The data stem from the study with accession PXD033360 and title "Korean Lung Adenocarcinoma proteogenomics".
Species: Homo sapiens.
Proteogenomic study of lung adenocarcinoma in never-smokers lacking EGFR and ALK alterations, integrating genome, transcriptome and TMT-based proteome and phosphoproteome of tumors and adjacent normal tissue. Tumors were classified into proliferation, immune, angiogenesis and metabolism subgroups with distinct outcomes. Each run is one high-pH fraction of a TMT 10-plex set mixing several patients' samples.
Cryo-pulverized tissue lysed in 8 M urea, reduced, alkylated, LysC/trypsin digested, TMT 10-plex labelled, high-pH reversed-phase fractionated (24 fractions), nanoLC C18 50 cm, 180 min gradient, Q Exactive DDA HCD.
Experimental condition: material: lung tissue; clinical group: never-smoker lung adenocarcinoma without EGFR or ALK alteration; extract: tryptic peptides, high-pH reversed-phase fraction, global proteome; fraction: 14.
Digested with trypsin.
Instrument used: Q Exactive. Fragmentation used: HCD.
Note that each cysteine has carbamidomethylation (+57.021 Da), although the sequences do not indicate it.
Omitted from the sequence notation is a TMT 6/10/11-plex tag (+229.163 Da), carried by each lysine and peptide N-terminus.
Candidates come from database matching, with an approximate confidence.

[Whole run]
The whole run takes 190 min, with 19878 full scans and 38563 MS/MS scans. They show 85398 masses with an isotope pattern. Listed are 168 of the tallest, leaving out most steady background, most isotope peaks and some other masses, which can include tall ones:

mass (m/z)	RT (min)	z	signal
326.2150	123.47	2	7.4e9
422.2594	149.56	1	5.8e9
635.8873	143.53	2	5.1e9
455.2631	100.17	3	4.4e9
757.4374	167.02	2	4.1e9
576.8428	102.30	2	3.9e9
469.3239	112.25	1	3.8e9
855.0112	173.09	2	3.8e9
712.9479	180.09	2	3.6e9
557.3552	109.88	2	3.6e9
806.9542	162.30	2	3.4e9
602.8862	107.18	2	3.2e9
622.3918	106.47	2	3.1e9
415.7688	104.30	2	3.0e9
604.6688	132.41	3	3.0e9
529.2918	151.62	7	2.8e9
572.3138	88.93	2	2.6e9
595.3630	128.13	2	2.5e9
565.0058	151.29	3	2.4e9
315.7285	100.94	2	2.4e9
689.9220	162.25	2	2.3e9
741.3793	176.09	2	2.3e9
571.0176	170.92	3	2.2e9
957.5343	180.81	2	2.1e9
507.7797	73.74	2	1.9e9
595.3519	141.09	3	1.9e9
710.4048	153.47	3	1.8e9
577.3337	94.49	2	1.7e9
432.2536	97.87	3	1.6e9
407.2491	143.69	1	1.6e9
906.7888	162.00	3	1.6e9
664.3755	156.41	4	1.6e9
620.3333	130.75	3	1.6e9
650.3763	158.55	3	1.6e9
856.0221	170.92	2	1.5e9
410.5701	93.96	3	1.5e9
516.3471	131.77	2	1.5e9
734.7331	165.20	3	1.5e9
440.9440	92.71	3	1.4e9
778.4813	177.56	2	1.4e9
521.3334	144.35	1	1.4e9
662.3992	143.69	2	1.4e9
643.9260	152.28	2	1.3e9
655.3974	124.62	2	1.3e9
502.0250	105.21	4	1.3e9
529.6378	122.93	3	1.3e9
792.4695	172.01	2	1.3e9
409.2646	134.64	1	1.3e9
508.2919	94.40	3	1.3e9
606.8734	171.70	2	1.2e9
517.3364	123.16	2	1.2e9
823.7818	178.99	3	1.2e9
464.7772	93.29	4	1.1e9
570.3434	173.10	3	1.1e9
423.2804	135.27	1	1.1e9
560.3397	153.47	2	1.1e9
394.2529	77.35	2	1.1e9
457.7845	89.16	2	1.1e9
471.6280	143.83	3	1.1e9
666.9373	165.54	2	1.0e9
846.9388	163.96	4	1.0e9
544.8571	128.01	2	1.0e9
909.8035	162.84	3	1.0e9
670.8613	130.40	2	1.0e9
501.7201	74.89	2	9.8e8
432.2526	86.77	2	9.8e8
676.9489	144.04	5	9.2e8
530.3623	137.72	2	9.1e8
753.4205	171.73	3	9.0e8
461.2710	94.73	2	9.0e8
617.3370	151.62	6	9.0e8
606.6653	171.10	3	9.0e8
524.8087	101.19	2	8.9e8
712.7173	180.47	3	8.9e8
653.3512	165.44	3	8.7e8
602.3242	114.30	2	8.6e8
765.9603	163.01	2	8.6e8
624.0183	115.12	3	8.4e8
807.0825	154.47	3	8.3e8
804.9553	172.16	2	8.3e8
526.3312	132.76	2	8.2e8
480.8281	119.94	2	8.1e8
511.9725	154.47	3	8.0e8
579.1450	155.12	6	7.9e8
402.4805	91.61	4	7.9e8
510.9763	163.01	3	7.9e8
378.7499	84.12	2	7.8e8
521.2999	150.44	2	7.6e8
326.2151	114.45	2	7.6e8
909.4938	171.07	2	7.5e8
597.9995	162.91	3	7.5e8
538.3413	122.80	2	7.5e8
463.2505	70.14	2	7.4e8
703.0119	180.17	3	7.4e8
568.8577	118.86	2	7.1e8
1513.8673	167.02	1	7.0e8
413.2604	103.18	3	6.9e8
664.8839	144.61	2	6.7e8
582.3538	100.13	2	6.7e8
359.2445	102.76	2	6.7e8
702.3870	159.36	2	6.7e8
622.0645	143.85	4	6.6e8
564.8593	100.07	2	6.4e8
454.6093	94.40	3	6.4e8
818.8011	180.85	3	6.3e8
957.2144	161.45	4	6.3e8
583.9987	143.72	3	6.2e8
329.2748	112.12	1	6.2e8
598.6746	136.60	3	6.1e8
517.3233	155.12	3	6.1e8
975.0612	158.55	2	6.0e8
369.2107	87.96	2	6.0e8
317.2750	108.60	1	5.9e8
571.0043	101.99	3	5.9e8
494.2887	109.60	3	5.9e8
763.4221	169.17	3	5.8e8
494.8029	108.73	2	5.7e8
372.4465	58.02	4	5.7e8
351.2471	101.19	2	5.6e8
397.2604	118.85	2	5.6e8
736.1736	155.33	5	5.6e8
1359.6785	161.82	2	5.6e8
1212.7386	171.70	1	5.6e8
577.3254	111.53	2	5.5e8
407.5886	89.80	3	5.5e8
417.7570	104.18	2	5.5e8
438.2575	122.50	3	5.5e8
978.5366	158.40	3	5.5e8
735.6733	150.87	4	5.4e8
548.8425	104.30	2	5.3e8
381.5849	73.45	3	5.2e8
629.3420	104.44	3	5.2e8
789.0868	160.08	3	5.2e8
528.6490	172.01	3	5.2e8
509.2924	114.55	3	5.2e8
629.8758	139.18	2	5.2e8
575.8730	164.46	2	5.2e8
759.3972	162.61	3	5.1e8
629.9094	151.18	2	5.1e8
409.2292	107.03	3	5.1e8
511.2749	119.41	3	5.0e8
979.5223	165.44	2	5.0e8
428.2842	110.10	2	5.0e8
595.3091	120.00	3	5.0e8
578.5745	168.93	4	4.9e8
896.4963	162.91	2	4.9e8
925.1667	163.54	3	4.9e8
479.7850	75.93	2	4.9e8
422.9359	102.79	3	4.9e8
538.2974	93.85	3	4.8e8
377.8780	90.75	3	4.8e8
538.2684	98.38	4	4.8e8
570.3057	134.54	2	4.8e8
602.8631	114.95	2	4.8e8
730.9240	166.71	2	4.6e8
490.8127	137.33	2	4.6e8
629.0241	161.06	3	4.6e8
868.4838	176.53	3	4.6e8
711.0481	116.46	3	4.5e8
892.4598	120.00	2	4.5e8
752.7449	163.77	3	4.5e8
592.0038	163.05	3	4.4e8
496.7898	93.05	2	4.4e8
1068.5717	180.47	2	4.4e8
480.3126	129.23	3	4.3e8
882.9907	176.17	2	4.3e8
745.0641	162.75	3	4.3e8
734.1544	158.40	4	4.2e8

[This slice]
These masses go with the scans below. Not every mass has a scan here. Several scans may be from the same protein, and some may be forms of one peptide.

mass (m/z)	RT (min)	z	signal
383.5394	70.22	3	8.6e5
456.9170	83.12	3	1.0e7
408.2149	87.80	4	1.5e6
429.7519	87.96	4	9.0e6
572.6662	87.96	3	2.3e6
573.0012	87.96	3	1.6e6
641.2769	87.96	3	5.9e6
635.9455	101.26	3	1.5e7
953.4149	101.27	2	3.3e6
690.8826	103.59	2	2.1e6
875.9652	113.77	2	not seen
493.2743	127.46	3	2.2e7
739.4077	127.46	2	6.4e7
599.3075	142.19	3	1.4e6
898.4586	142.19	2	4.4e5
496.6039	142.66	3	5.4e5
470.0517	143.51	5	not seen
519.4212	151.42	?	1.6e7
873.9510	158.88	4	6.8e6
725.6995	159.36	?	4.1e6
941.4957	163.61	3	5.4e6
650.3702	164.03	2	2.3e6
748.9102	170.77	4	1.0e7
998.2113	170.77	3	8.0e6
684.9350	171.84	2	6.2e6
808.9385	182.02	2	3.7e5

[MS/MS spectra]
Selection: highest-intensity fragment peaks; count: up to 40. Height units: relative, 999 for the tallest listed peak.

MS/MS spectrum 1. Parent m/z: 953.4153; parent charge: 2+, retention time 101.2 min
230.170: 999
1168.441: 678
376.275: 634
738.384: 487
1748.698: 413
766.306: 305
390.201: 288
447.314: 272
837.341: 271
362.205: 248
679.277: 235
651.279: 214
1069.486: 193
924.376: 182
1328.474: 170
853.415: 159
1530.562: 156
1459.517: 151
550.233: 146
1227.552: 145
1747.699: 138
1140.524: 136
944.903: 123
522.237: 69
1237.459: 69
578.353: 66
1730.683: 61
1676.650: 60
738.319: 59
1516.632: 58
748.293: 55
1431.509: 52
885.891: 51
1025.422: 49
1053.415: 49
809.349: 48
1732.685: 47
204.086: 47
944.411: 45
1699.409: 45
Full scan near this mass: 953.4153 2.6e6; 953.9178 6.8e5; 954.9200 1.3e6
Ranking:
* CCESASEDCMAK (99%)
From: Vitamin D-binding protein (GC, P02774)
Assignments:
230.170: intact tag
362.205: a1
376.275: y1
390.201: b1
447.314: y2
522.237: a2
550.233: b2
578.353: y3
651.279: a3
679.277: b3
738.384: y4
748.293: b4-H2O
766.306: b4
809.349: a5
837.341: b5
853.415: y5
924.376: b6
944.411: p-H2O^2+
944.903: p-NH3^2+
1025.422: a7
1053.415: b7
1069.486: y7
1140.524: y8
1168.441: b8
1227.552: y9
1328.474: b9
1459.517: b10
1516.632: y11
1530.562: b11

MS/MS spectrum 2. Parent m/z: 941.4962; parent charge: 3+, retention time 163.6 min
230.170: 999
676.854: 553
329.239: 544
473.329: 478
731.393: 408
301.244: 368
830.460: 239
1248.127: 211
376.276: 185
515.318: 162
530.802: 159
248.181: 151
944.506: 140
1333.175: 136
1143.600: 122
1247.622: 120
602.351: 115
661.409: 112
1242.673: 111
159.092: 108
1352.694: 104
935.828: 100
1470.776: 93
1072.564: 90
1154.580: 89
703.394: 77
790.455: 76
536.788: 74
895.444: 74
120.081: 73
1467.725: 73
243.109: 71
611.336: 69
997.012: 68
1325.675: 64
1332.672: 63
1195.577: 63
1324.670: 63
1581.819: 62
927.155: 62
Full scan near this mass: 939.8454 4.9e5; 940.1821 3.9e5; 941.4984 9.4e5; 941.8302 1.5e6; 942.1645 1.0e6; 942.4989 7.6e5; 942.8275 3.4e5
Ranking:
* VWSEVNQAVLDYENRESTPK (99%)
From: Glucose-induced degradation protein 8 homolog (GID8, Q9NWU2)
Assignments:
159.092: W immonium
230.170: intact tag
243.109: internal-NQ
301.244: a1
329.239: b1
376.276: y1
473.329: y2
515.318: b2
530.802: y7^2+
602.351: b3
661.409: y4
676.854: y9^2+
703.394: a4
731.393: b4
790.455: y5
830.460: b5
935.828: p-NH3^3+
944.506: b6
997.012: y15^2+
1072.564: b7
1143.600: b8
1154.580: y18^2+
1242.673: b9
1247.622: y19^2+
1248.127: y19^2+ M+1
1352.694: y9
1467.725: y10
1470.776: b11

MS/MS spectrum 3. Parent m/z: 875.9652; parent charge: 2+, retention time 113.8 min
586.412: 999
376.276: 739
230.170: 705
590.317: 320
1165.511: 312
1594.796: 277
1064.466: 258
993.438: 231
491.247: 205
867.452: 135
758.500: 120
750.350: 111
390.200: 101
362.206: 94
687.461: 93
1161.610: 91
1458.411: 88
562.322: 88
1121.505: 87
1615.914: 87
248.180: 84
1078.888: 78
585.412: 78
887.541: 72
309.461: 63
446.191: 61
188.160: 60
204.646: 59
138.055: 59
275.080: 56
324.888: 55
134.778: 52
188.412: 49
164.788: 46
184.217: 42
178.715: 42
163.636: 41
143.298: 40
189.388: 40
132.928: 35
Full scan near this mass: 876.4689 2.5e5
Ranking:
* CTVCNEATPIK (99%)
From: Type 2 phosphatidylinositol 4,5-bisphosphate 4-phosphatase (PIP4P2, Q8N4L2)
Assignments:
230.170: intact tag
275.080: internal-CN
362.206: a1
376.276: y1
390.200: b1
491.247: b2
562.322: a3
586.412: y3
590.317: b3
687.461: y4
750.350: b4
758.500: y5
867.452: p-NH3^2+
887.541: y6
993.438: b6
1064.466: b7
1161.610: y8
1165.511: b8

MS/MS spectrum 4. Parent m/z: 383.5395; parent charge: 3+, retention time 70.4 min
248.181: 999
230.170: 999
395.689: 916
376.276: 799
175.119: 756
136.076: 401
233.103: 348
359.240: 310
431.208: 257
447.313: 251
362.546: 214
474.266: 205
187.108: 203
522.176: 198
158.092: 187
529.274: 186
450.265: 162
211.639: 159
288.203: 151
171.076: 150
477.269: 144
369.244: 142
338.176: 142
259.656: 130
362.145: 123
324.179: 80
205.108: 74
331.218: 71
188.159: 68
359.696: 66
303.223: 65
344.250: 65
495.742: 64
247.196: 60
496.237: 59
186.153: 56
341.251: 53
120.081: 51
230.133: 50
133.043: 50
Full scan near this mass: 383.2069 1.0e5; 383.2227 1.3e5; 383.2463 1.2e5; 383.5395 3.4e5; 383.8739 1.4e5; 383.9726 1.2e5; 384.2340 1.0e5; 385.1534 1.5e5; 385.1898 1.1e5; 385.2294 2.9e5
Ranking:
* RCEDALR (95%)
From: Dedicator of cytokinesis protein 7 (DOCK7, Q96N67)
Assignments:
133.043: C(cam) immonium
158.092: y1-NH3
175.119: y1
230.170: intact tag
288.203: y2
338.176: b3^2+
359.240: y3
395.689: b4^2+
431.208: b5^2+
474.266: y4
529.274: b2-NH3

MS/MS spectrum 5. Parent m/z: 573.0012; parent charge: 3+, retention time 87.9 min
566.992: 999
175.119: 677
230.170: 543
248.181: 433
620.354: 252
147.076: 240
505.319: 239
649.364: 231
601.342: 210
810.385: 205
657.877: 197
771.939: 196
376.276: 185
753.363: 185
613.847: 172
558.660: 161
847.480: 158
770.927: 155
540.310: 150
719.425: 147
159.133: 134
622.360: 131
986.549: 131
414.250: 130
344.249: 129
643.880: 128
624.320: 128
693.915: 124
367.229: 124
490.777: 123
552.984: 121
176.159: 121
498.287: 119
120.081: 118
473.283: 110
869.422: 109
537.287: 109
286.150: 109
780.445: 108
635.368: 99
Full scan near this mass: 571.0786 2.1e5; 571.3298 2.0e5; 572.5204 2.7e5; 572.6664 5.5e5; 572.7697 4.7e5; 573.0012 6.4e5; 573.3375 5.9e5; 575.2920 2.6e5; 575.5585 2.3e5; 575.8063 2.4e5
Ranking:
* REPTRQVFAVQR isolated at M+1 (99%)
From: Neutrophil elastase (ELANE, P08246)
Assignments:
120.081: F immonium
175.119: y1
230.170: intact tag
286.150: y2-NH3
473.283: y4
490.777: b6-NH3^2+
498.287: b2-NH3
540.310: b7-NH3^2+
566.992: p-NH3^3+
601.342: y10^2+
613.847: b8-NH3^2+
620.354: y5
622.360: b8^2+
649.364: b9-NH3^2+
657.877: b9^2+
719.425: y6
847.480: y7
986.549: y8-NH3

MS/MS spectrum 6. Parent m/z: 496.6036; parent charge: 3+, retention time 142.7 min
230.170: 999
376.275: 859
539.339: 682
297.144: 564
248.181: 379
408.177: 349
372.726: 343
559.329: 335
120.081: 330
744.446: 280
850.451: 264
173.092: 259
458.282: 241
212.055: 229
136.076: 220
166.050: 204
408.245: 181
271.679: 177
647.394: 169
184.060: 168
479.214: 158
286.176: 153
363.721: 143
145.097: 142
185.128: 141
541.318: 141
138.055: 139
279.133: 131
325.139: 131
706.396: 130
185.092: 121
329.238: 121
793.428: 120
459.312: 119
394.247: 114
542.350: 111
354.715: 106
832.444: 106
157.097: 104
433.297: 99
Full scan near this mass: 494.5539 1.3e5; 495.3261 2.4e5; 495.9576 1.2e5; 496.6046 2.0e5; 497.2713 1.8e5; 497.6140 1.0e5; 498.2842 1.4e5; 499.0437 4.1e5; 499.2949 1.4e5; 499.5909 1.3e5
Ranking: no reliable match

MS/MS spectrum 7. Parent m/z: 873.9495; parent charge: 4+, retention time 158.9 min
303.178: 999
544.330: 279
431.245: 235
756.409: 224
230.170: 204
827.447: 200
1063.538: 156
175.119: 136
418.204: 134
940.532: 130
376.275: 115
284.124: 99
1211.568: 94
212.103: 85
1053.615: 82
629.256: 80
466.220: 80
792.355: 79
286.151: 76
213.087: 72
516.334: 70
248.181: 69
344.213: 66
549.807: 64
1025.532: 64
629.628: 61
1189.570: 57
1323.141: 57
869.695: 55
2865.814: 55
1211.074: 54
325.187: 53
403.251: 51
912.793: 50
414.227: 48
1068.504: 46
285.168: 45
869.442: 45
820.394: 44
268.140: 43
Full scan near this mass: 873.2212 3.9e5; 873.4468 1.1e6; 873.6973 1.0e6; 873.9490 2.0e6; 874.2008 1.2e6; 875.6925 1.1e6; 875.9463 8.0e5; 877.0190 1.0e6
Ranking:
* NSLPDALLPNLLDRTPNEEIDRQNDDQR isolated at M+2 (85%)
* something unlisted (15%)
From: Dedicator of cytokinesis protein 7 (DOCK7, Q96N67)
Assignments:
175.119: y1
212.103: internal-PN
213.087: internal-PD
230.170: intact tag
284.124: internal-PDA
285.168: y2-H2O
286.151: y2-NH3
303.178: y2
325.187: internal-LPN
344.213: b1
403.251: a2
418.204: y3
431.245: b2
466.220: y7^2+
516.334: a3
544.330: b3
756.409: b5
827.447: b6
940.532: b7
1053.615: b8
1063.538: b26^3+
1211.074: y20-NH3^2+
1211.568: y20-NH3^2+ M+1

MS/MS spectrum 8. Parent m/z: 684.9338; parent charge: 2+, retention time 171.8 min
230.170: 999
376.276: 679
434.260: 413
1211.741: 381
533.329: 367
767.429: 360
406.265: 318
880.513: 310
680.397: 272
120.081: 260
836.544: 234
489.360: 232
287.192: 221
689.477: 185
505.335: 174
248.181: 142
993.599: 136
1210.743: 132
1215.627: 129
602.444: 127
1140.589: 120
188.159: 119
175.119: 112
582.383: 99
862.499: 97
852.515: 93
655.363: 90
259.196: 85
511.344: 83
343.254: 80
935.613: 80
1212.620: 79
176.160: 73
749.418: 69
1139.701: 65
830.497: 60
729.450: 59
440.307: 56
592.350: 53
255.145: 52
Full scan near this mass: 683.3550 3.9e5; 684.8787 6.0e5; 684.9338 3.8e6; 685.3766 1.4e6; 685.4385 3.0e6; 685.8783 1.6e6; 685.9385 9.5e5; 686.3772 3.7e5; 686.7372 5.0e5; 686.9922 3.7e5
Ranking:
* GFVFSLIK (99%)
From: Dedicator of cytokinesis protein 7 (DOCK7, Q96N67)
Assignments:
120.081: F immonium
230.170: intact tag
259.196: a1
287.192: b1
376.276: y1
406.265: a2
434.260: b2
489.360: y2
505.335: a3
533.329: b3
602.444: y3
680.397: b4
689.477: y4
749.418: b5-H2O
767.429: b5
836.544: y5
852.515: a6
862.499: b6-H2O
880.513: b6
935.613: y6
993.599: b7

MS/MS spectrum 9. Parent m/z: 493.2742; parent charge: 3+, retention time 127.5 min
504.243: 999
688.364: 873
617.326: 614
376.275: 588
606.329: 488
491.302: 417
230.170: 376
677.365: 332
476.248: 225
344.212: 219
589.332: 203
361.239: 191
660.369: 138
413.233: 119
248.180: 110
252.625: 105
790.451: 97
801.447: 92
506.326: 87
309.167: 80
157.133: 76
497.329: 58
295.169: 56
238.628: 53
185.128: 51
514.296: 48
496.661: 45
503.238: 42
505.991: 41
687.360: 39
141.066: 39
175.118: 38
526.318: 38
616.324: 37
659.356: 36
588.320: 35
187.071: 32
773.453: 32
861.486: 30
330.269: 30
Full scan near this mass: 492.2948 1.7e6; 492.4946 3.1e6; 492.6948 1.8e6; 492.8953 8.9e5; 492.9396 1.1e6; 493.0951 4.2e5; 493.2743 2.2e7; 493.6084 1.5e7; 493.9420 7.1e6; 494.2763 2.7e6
Ranking:
* NCLALADDK (99%)
From: Core histone macro-H2A.1 (MACROH2A1, O75367)
Assignments:
157.133: internal-LA-CO
185.128: internal-LA
187.071: internal-AD
230.170: intact tag
344.212: b1
376.275: y1
476.248: a2
491.302: y2
504.243: b2
588.320: y3-H2O
589.332: a3
606.329: y3
617.326: b3
659.356: y4-H2O
660.369: a4
677.365: y4
688.364: b4
773.453: a5
790.451: y5
801.447: b5
861.486: y6

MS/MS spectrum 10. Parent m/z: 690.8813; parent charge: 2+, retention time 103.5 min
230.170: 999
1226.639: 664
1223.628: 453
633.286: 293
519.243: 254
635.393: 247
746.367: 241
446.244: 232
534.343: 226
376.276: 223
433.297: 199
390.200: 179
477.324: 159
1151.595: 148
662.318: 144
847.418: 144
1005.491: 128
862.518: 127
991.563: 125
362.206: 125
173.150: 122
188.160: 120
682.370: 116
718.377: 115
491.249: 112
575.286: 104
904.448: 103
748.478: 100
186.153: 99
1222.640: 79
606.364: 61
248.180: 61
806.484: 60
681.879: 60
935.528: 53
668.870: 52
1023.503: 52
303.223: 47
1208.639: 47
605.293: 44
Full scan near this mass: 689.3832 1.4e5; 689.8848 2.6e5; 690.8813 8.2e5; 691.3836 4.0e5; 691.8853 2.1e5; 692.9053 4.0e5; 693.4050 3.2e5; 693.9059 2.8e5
Ranking:
* CENLTTGK (99%)
From: Attractin (ATRN, O75882)
Assignments:
230.170: intact tag
362.206: a1
376.276: y1
390.200: b1
433.297: y2
491.249: a2
519.243: b2
534.343: y3
605.293: a3
633.286: b3
635.393: y4
681.879: p-H2O^2+
682.370: p-NH3^2+
718.377: a4
746.367: b4
748.478: y5
847.418: b5
862.518: y6
991.563: y7
1005.491: b7

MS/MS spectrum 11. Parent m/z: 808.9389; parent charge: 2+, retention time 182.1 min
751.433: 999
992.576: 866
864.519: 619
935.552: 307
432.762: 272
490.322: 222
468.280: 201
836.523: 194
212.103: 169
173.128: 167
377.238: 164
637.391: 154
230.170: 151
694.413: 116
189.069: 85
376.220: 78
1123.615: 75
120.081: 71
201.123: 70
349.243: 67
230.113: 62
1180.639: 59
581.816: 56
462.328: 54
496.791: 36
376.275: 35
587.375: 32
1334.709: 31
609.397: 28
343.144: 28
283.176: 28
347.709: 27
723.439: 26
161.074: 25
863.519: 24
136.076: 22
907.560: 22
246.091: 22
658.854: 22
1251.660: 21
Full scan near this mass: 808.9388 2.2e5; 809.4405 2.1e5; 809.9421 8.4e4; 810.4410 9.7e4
Ranking:
* FLFGGLAGMGATVF (99%)
From: Mitochondrial 2-oxoglutarate/malate carrier protein (SLC25A11, Q02978)
Assignments:
120.081: F immonium
161.074: internal-GM-CO
173.128: internal-TV-CO
189.069: internal-GM
201.123: internal-TV
212.103: internal-GAT-H2O
230.113: internal-GAT
230.170: intact tag
246.091: internal-GMG
349.243: a1
377.238: b1
462.328: a2
490.322: b2
609.397: a3
637.391: b3
694.413: b4
723.439: a5
751.433: b5
836.523: a6
864.519: b6
907.560: a7
935.552: b7
992.576: b8
1123.615: b9
1180.639: b10
1334.709: b12-H2O

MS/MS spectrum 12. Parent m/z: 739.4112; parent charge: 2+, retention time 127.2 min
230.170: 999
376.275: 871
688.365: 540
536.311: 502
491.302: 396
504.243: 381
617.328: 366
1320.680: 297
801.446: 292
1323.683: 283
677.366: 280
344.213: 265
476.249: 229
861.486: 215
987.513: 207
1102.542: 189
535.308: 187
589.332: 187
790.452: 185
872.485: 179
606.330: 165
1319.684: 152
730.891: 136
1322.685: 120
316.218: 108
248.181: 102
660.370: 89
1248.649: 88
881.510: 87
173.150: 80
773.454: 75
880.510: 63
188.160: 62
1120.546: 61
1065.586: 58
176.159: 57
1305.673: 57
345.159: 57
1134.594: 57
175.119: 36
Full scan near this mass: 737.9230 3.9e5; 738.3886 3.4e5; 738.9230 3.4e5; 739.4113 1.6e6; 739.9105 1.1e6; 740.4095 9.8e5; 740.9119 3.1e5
Same neutral mass as scan 9, in a different charge state and at about the same time. Shared peaks include that scan's b4, b5, y1, y2, y3, y4, y5 and y6.
Ranking:
* NCLALADDK (99%)
From: Core histone macro-H2A.1 (MACROH2A1, O75367)
Assignments:
230.170: intact tag
316.218: a1
344.213: b1
345.159: internal-CLA
376.275: y1
476.249: a2
491.302: y2
504.243: b2
589.332: a3
606.330: y3
617.328: b3
660.370: a4
677.366: y4
688.365: b4
730.891: p-NH3^2+
773.454: a5
790.452: y5
801.446: b5
861.486: y6
872.485: b6
987.513: b7
1102.542: b8
1134.594: y8

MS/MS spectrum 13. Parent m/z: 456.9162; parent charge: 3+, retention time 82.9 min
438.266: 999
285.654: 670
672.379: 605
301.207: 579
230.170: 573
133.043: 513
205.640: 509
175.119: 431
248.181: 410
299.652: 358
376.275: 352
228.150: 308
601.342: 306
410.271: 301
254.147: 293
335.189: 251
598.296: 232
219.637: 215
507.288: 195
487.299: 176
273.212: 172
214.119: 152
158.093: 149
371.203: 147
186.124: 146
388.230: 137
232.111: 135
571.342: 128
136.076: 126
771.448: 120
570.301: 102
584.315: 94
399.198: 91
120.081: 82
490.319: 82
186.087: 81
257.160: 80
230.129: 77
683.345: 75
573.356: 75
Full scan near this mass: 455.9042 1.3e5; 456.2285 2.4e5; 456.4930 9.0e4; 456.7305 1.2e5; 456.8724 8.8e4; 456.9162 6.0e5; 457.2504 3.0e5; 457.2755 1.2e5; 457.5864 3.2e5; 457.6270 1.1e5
Ranking:
* AHCVANVNVR (99%)
From: Neutrophil elastase (ELANE, P08246)
Assignments:
133.043: C(cam) immonium
158.093: y1-NH3
175.119: y1
186.087: internal-AN
186.124: internal-NV-CO
214.119: internal-NV
219.637: b2^2+
230.170: intact tag
257.160: y2-NH3
273.212: a1
299.652: b3^2+
301.207: b1
371.203: y3-NH3
388.230: y3
399.198: internal-ANVN
410.271: a2
438.266: b2
487.299: y4
570.301: a3
584.315: y5-NH3
598.296: b3
601.342: y5
672.379: y6
771.448: y7

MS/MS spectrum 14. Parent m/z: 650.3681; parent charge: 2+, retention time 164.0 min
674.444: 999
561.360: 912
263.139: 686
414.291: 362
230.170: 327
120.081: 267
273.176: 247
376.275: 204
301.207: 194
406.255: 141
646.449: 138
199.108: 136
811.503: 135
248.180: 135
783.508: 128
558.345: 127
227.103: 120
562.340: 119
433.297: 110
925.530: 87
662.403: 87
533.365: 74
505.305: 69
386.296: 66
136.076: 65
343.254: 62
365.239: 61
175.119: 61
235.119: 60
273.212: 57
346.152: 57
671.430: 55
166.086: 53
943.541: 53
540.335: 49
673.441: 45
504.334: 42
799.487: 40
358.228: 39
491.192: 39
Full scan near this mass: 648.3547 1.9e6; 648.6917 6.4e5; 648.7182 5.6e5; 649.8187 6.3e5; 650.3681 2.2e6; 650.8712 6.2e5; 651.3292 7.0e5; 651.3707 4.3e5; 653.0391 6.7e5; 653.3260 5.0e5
Ranking: not identified

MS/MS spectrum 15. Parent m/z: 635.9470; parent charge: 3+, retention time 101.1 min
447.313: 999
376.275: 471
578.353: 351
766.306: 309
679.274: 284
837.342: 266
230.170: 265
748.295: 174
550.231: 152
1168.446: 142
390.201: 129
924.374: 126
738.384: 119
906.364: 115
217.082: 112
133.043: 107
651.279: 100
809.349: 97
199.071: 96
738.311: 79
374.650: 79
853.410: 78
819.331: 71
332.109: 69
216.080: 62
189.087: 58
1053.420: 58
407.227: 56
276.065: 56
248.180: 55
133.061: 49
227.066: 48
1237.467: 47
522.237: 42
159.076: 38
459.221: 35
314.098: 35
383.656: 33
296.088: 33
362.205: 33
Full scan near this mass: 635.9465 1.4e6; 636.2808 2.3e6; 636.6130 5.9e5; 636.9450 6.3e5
The same neutral mass as scan 1, in a different charge state and at about the same time. Recurring here: scan 1's b6, b7, b8, y1, y2, y3, y4 and y5.
Ranking:
* CCESASEDCMAK (99%)
From: Vitamin D-binding protein (GC, P02774)
Assignments:
133.043: C(cam) immonium
159.076: internal-SA
189.087: internal-ES-CO
199.071: internal-ES-H2O
217.082: internal-ES
230.170: intact tag
276.065: internal-DC
314.098: internal-SED-H2O
332.109: internal-SED
362.205: a1
376.275: y1
390.201: b1
447.313: y2
522.237: a2
550.231: b2
578.353: y3
651.279: a3
679.274: b3
738.311: a4
738.384: y4
748.295: b4-H2O
766.306: b4
809.349: a5
819.331: b5-H2O
837.342: b5
853.410: y5
906.364: b6-H2O
924.374: b6
1053.420: b7
1168.446: b8

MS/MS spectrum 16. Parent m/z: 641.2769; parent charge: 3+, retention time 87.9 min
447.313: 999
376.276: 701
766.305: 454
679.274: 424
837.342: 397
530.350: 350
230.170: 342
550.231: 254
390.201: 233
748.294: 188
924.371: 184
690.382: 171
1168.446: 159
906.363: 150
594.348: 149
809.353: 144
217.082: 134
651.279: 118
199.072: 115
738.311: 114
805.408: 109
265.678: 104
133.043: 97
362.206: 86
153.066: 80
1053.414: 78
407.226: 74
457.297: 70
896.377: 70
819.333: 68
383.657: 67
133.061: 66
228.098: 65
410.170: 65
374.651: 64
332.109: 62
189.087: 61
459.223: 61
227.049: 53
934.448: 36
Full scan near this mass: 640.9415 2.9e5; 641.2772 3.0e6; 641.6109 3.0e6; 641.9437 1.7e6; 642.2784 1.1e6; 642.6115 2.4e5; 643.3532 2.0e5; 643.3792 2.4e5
Against scan 15, the neutral mass is about 15.99 Da heavier. The peaks in common include scan 15's b3, b4, b5, b6, b7, b8, y1 and y2. Moved by the same mass: scan 15's y3 to 594.348.
Ranking:
* CCESASEDCM(ox)AK (99%)
From: Vitamin D-binding protein (GC, P02774)
Assignments:
133.043: C(cam) immonium
189.087: internal-ES-CO
199.072: internal-ES-H2O
217.082: internal-ES
230.170: intact tag
332.109: internal-SED
362.206: a1
376.276: y1
390.201: b1
447.313: y2
530.350: y3-CH4SO
550.231: b2
594.348: y3
651.279: a3
679.274: b3
690.382: y4-CH4SO
738.311: a4
748.294: b4-H2O
766.305: b4
805.408: y5-CH4SO
809.353: a5
819.333: b5-H2O
837.342: b5
896.377: a6
906.363: b6-H2O
924.371: b6
934.448: y6-CH4SO
1053.414: b7
1168.446: b8

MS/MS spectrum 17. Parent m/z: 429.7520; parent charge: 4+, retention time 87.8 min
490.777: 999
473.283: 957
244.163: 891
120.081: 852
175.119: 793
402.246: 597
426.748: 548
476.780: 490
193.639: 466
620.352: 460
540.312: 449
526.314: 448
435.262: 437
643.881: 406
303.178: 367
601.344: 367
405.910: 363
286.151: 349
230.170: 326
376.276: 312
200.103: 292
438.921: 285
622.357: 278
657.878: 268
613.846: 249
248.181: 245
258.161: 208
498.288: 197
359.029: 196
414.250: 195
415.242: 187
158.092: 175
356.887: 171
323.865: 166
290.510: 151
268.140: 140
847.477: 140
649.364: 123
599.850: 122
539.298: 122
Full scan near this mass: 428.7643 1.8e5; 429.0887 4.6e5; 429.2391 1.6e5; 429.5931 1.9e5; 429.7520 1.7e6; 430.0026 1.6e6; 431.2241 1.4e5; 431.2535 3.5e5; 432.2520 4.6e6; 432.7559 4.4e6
Ranking:
* REPTRQVFAVQR (99%)
From: Neutrophil elastase (ELANE, P08246)
Assignments:
120.081: F immonium
158.092: y1-NH3
175.119: y1
193.639: b1^2+
230.170: intact tag
258.161: b2^2+
286.151: y2-NH3
290.510: b5^3+
303.178: y2
402.246: y3
415.242: b8^3+
426.748: b5-NH3^2+
435.262: b5^2+
438.921: b9^3+
473.283: y4
490.777: b6-NH3^2+
498.288: b2-NH3
540.312: b7-NH3^2+
601.344: y10^2+
613.846: b8-NH3^2+
620.352: y5
622.357: b8^2+
649.364: b9-NH3^2+
657.878: b9^2+
847.477: y7

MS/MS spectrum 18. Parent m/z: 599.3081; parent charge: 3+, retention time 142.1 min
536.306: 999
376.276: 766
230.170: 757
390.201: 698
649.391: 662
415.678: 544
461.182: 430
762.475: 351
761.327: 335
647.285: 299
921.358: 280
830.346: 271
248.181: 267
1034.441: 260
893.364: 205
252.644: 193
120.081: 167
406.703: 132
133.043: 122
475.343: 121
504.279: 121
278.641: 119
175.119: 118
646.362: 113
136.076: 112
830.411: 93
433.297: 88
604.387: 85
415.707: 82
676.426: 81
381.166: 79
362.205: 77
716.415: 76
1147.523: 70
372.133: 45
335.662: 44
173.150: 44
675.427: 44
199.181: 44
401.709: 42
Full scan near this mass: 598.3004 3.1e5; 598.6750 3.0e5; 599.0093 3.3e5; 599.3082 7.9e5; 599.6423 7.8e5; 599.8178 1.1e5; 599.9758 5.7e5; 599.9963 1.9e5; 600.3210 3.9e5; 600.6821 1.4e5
Ranking:
* CPCNCLLICK (99%)
From: Type 2 phosphatidylinositol 4,5-bisphosphate 4-phosphatase (PIP4P2, Q8N4L2) (or a close relative)
Assignments:
133.043: C(cam) immonium
230.170: intact tag
362.205: a1
372.133: internal-PCN
376.276: y1
390.201: b1
536.306: y2
647.285: b3
649.391: y3
761.327: b4
762.475: y4
893.364: a5
921.358: b5
1034.441: b6
1147.523: b7

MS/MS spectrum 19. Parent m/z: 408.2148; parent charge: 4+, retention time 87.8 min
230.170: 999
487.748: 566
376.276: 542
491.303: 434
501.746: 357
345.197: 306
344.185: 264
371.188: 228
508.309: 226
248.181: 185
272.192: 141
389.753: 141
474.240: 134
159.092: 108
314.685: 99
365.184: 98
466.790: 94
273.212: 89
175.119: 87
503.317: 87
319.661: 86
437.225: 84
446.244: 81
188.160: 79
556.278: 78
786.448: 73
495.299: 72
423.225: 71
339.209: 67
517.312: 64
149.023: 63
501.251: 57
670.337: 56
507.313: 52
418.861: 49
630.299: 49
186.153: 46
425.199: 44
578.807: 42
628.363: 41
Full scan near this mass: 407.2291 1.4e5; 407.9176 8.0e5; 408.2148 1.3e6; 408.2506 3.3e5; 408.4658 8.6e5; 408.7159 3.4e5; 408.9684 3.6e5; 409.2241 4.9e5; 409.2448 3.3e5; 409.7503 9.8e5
Ranking:
* DEGRWEHDK (99%)
From: Protein CASC3 (CASC3, O15234)
Assignments:
159.092: W immonium
230.170: intact tag
314.685: y3^2+
344.185: b4^2+
345.197: b1
376.276: y1
418.861: b8^3+
437.225: b5^2+
446.244: a2
474.240: b2
491.303: y2
501.746: b6^2+
578.807: y7^2+
628.363: y3
670.337: b4-NH3

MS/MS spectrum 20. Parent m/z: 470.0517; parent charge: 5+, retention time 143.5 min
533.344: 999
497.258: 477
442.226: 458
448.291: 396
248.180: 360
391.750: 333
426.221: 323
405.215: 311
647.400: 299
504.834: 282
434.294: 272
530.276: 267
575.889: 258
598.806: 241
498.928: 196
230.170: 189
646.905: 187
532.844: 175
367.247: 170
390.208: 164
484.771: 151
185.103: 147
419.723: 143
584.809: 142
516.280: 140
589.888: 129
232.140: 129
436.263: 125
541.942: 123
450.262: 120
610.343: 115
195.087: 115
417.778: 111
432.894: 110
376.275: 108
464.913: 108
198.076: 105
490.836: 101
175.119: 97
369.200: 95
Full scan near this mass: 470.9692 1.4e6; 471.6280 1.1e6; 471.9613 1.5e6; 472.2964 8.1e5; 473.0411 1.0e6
Ranking:
* REEAALCHQLGELLAGHGR (99%)
From: Tonsoku-like protein (TONSL, Q96HA7)
Assignments:
175.119: y1
185.103: y3^2+
230.170: intact tag
232.140: y2
369.200: y3
426.221: y4
442.226: b9^3+
450.262: b6^2+
497.258: y5
498.928: b11^3+
530.276: b7^2+
541.942: b12^3+
598.806: b8^2+
610.343: y6

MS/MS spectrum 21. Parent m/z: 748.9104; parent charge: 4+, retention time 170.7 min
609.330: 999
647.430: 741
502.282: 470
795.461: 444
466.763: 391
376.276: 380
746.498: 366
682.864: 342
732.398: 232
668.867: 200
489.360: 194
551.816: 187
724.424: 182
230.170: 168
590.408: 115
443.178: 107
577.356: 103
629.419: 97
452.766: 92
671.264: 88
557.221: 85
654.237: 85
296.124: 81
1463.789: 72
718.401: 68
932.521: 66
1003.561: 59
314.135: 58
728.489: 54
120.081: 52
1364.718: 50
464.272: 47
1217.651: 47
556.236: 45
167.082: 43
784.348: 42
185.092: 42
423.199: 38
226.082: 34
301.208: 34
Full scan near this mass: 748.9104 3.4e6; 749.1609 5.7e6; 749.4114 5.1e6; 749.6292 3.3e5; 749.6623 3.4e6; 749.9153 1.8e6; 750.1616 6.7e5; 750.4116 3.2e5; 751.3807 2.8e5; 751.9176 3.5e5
Ranking:
* AYLFAHAVDFVPSEENNLVGTLK (99%)
From: Pre-rRNA-processing protein TSR1 homolog (TSR1, Q2NL82)
Assignments:
120.081: F immonium
167.082: internal-PS-H2O
185.092: internal-PS
230.170: intact tag
296.124: internal-PSE-H2O
301.208: b1
314.135: internal-PSE
376.276: y1
423.199: internal-HAVD
443.178: internal-PSEE
464.272: b2
466.763: b6^2+
489.360: y2
502.282: b7^2+
551.816: b8^2+
557.221: internal-PSEEN
577.356: b3
590.408: y3
609.330: b9^2+
629.419: y4-H2O
647.430: y4
671.264: internal-PSEENN
682.864: b10^2+
724.424: b4
728.489: y5-H2O
732.398: b11^2+
746.498: y5
795.461: b5
932.521: b6
1003.561: b7
1217.651: b9
1364.718: b10
1463.789: b11

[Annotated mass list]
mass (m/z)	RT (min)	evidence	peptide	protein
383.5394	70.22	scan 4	RCEDALR	DOCK7
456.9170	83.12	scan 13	AHCVANVNVR	ELANE
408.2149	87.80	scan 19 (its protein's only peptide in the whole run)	DEGRWEHDK	CASC3 (rests on one peptide)
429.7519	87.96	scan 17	REPTRQVFAVQR	ELANE
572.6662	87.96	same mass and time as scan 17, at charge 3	REPTRQVFAVQR	ELANE
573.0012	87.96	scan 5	REPTRQVFAVQR isolated at M+1	ELANE
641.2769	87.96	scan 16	CCESASEDCM(ox)AK	GC
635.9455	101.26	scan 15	CCESASEDCMAK	GC
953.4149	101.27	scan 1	CCESASEDCMAK	GC
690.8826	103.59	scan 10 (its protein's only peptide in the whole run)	CENLTTGK	ATRN (rests on one peptide)
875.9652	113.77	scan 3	CTVCNEATPIK	PIP4P2
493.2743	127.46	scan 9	NCLALADDK	MACROH2A1
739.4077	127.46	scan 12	NCLALADDK	MACROH2A1
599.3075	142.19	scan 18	CPCNCLLICK	PIP4P2 (or a close relative)
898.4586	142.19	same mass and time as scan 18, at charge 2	CPCNCLLICK	PIP4P2 (or a close relative)
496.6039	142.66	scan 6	unknown	-
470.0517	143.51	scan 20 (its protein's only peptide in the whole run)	REEAALCHQLGELLAGHGR	TONSL (rests on one peptide)
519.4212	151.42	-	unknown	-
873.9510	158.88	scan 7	NSLPDALLPNLLDRTPNEEIDRQNDDQR isolated at M+2	DOCK7
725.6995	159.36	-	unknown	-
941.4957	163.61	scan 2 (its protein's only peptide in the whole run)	VWSEVNQAVLDYENRESTPK	GID8 (rests on one peptide)
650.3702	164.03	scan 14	unknown	-
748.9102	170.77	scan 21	AYLFAHAVDFVPSEENNLVGTLK	TSR1
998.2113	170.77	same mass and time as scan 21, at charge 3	AYLFAHAVDFVPSEENNLVGTLK	TSR1
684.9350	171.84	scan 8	GFVFSLIK	DOCK7
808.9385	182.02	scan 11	FLFGGLAGMGATVF	SLC25A11

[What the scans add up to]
- Scans 3 and 18: 2 peptides of Type 2 phosphatidylinositol 4,5-bisphosphate 4-phosphatase (PIP4P2, Q8N4L2). These scans cover residues 78-88 and 99-108 of its 257 residues. 1 of the peptides could also come from a close relative.
- Scans 4, 7 and 8: 3 peptides of Dedicator of cytokinesis protein 7 (DOCK7, Q96N67). These scans cover residues 200-227, 1088-1095 and 2071-2077 of its 2140 residues.
- Scans 5, 13 and 17: 2 peptides of Neutrophil elastase (ELANE, P08246). These scans cover residues 69-78 and 92-103 of its 267 residues.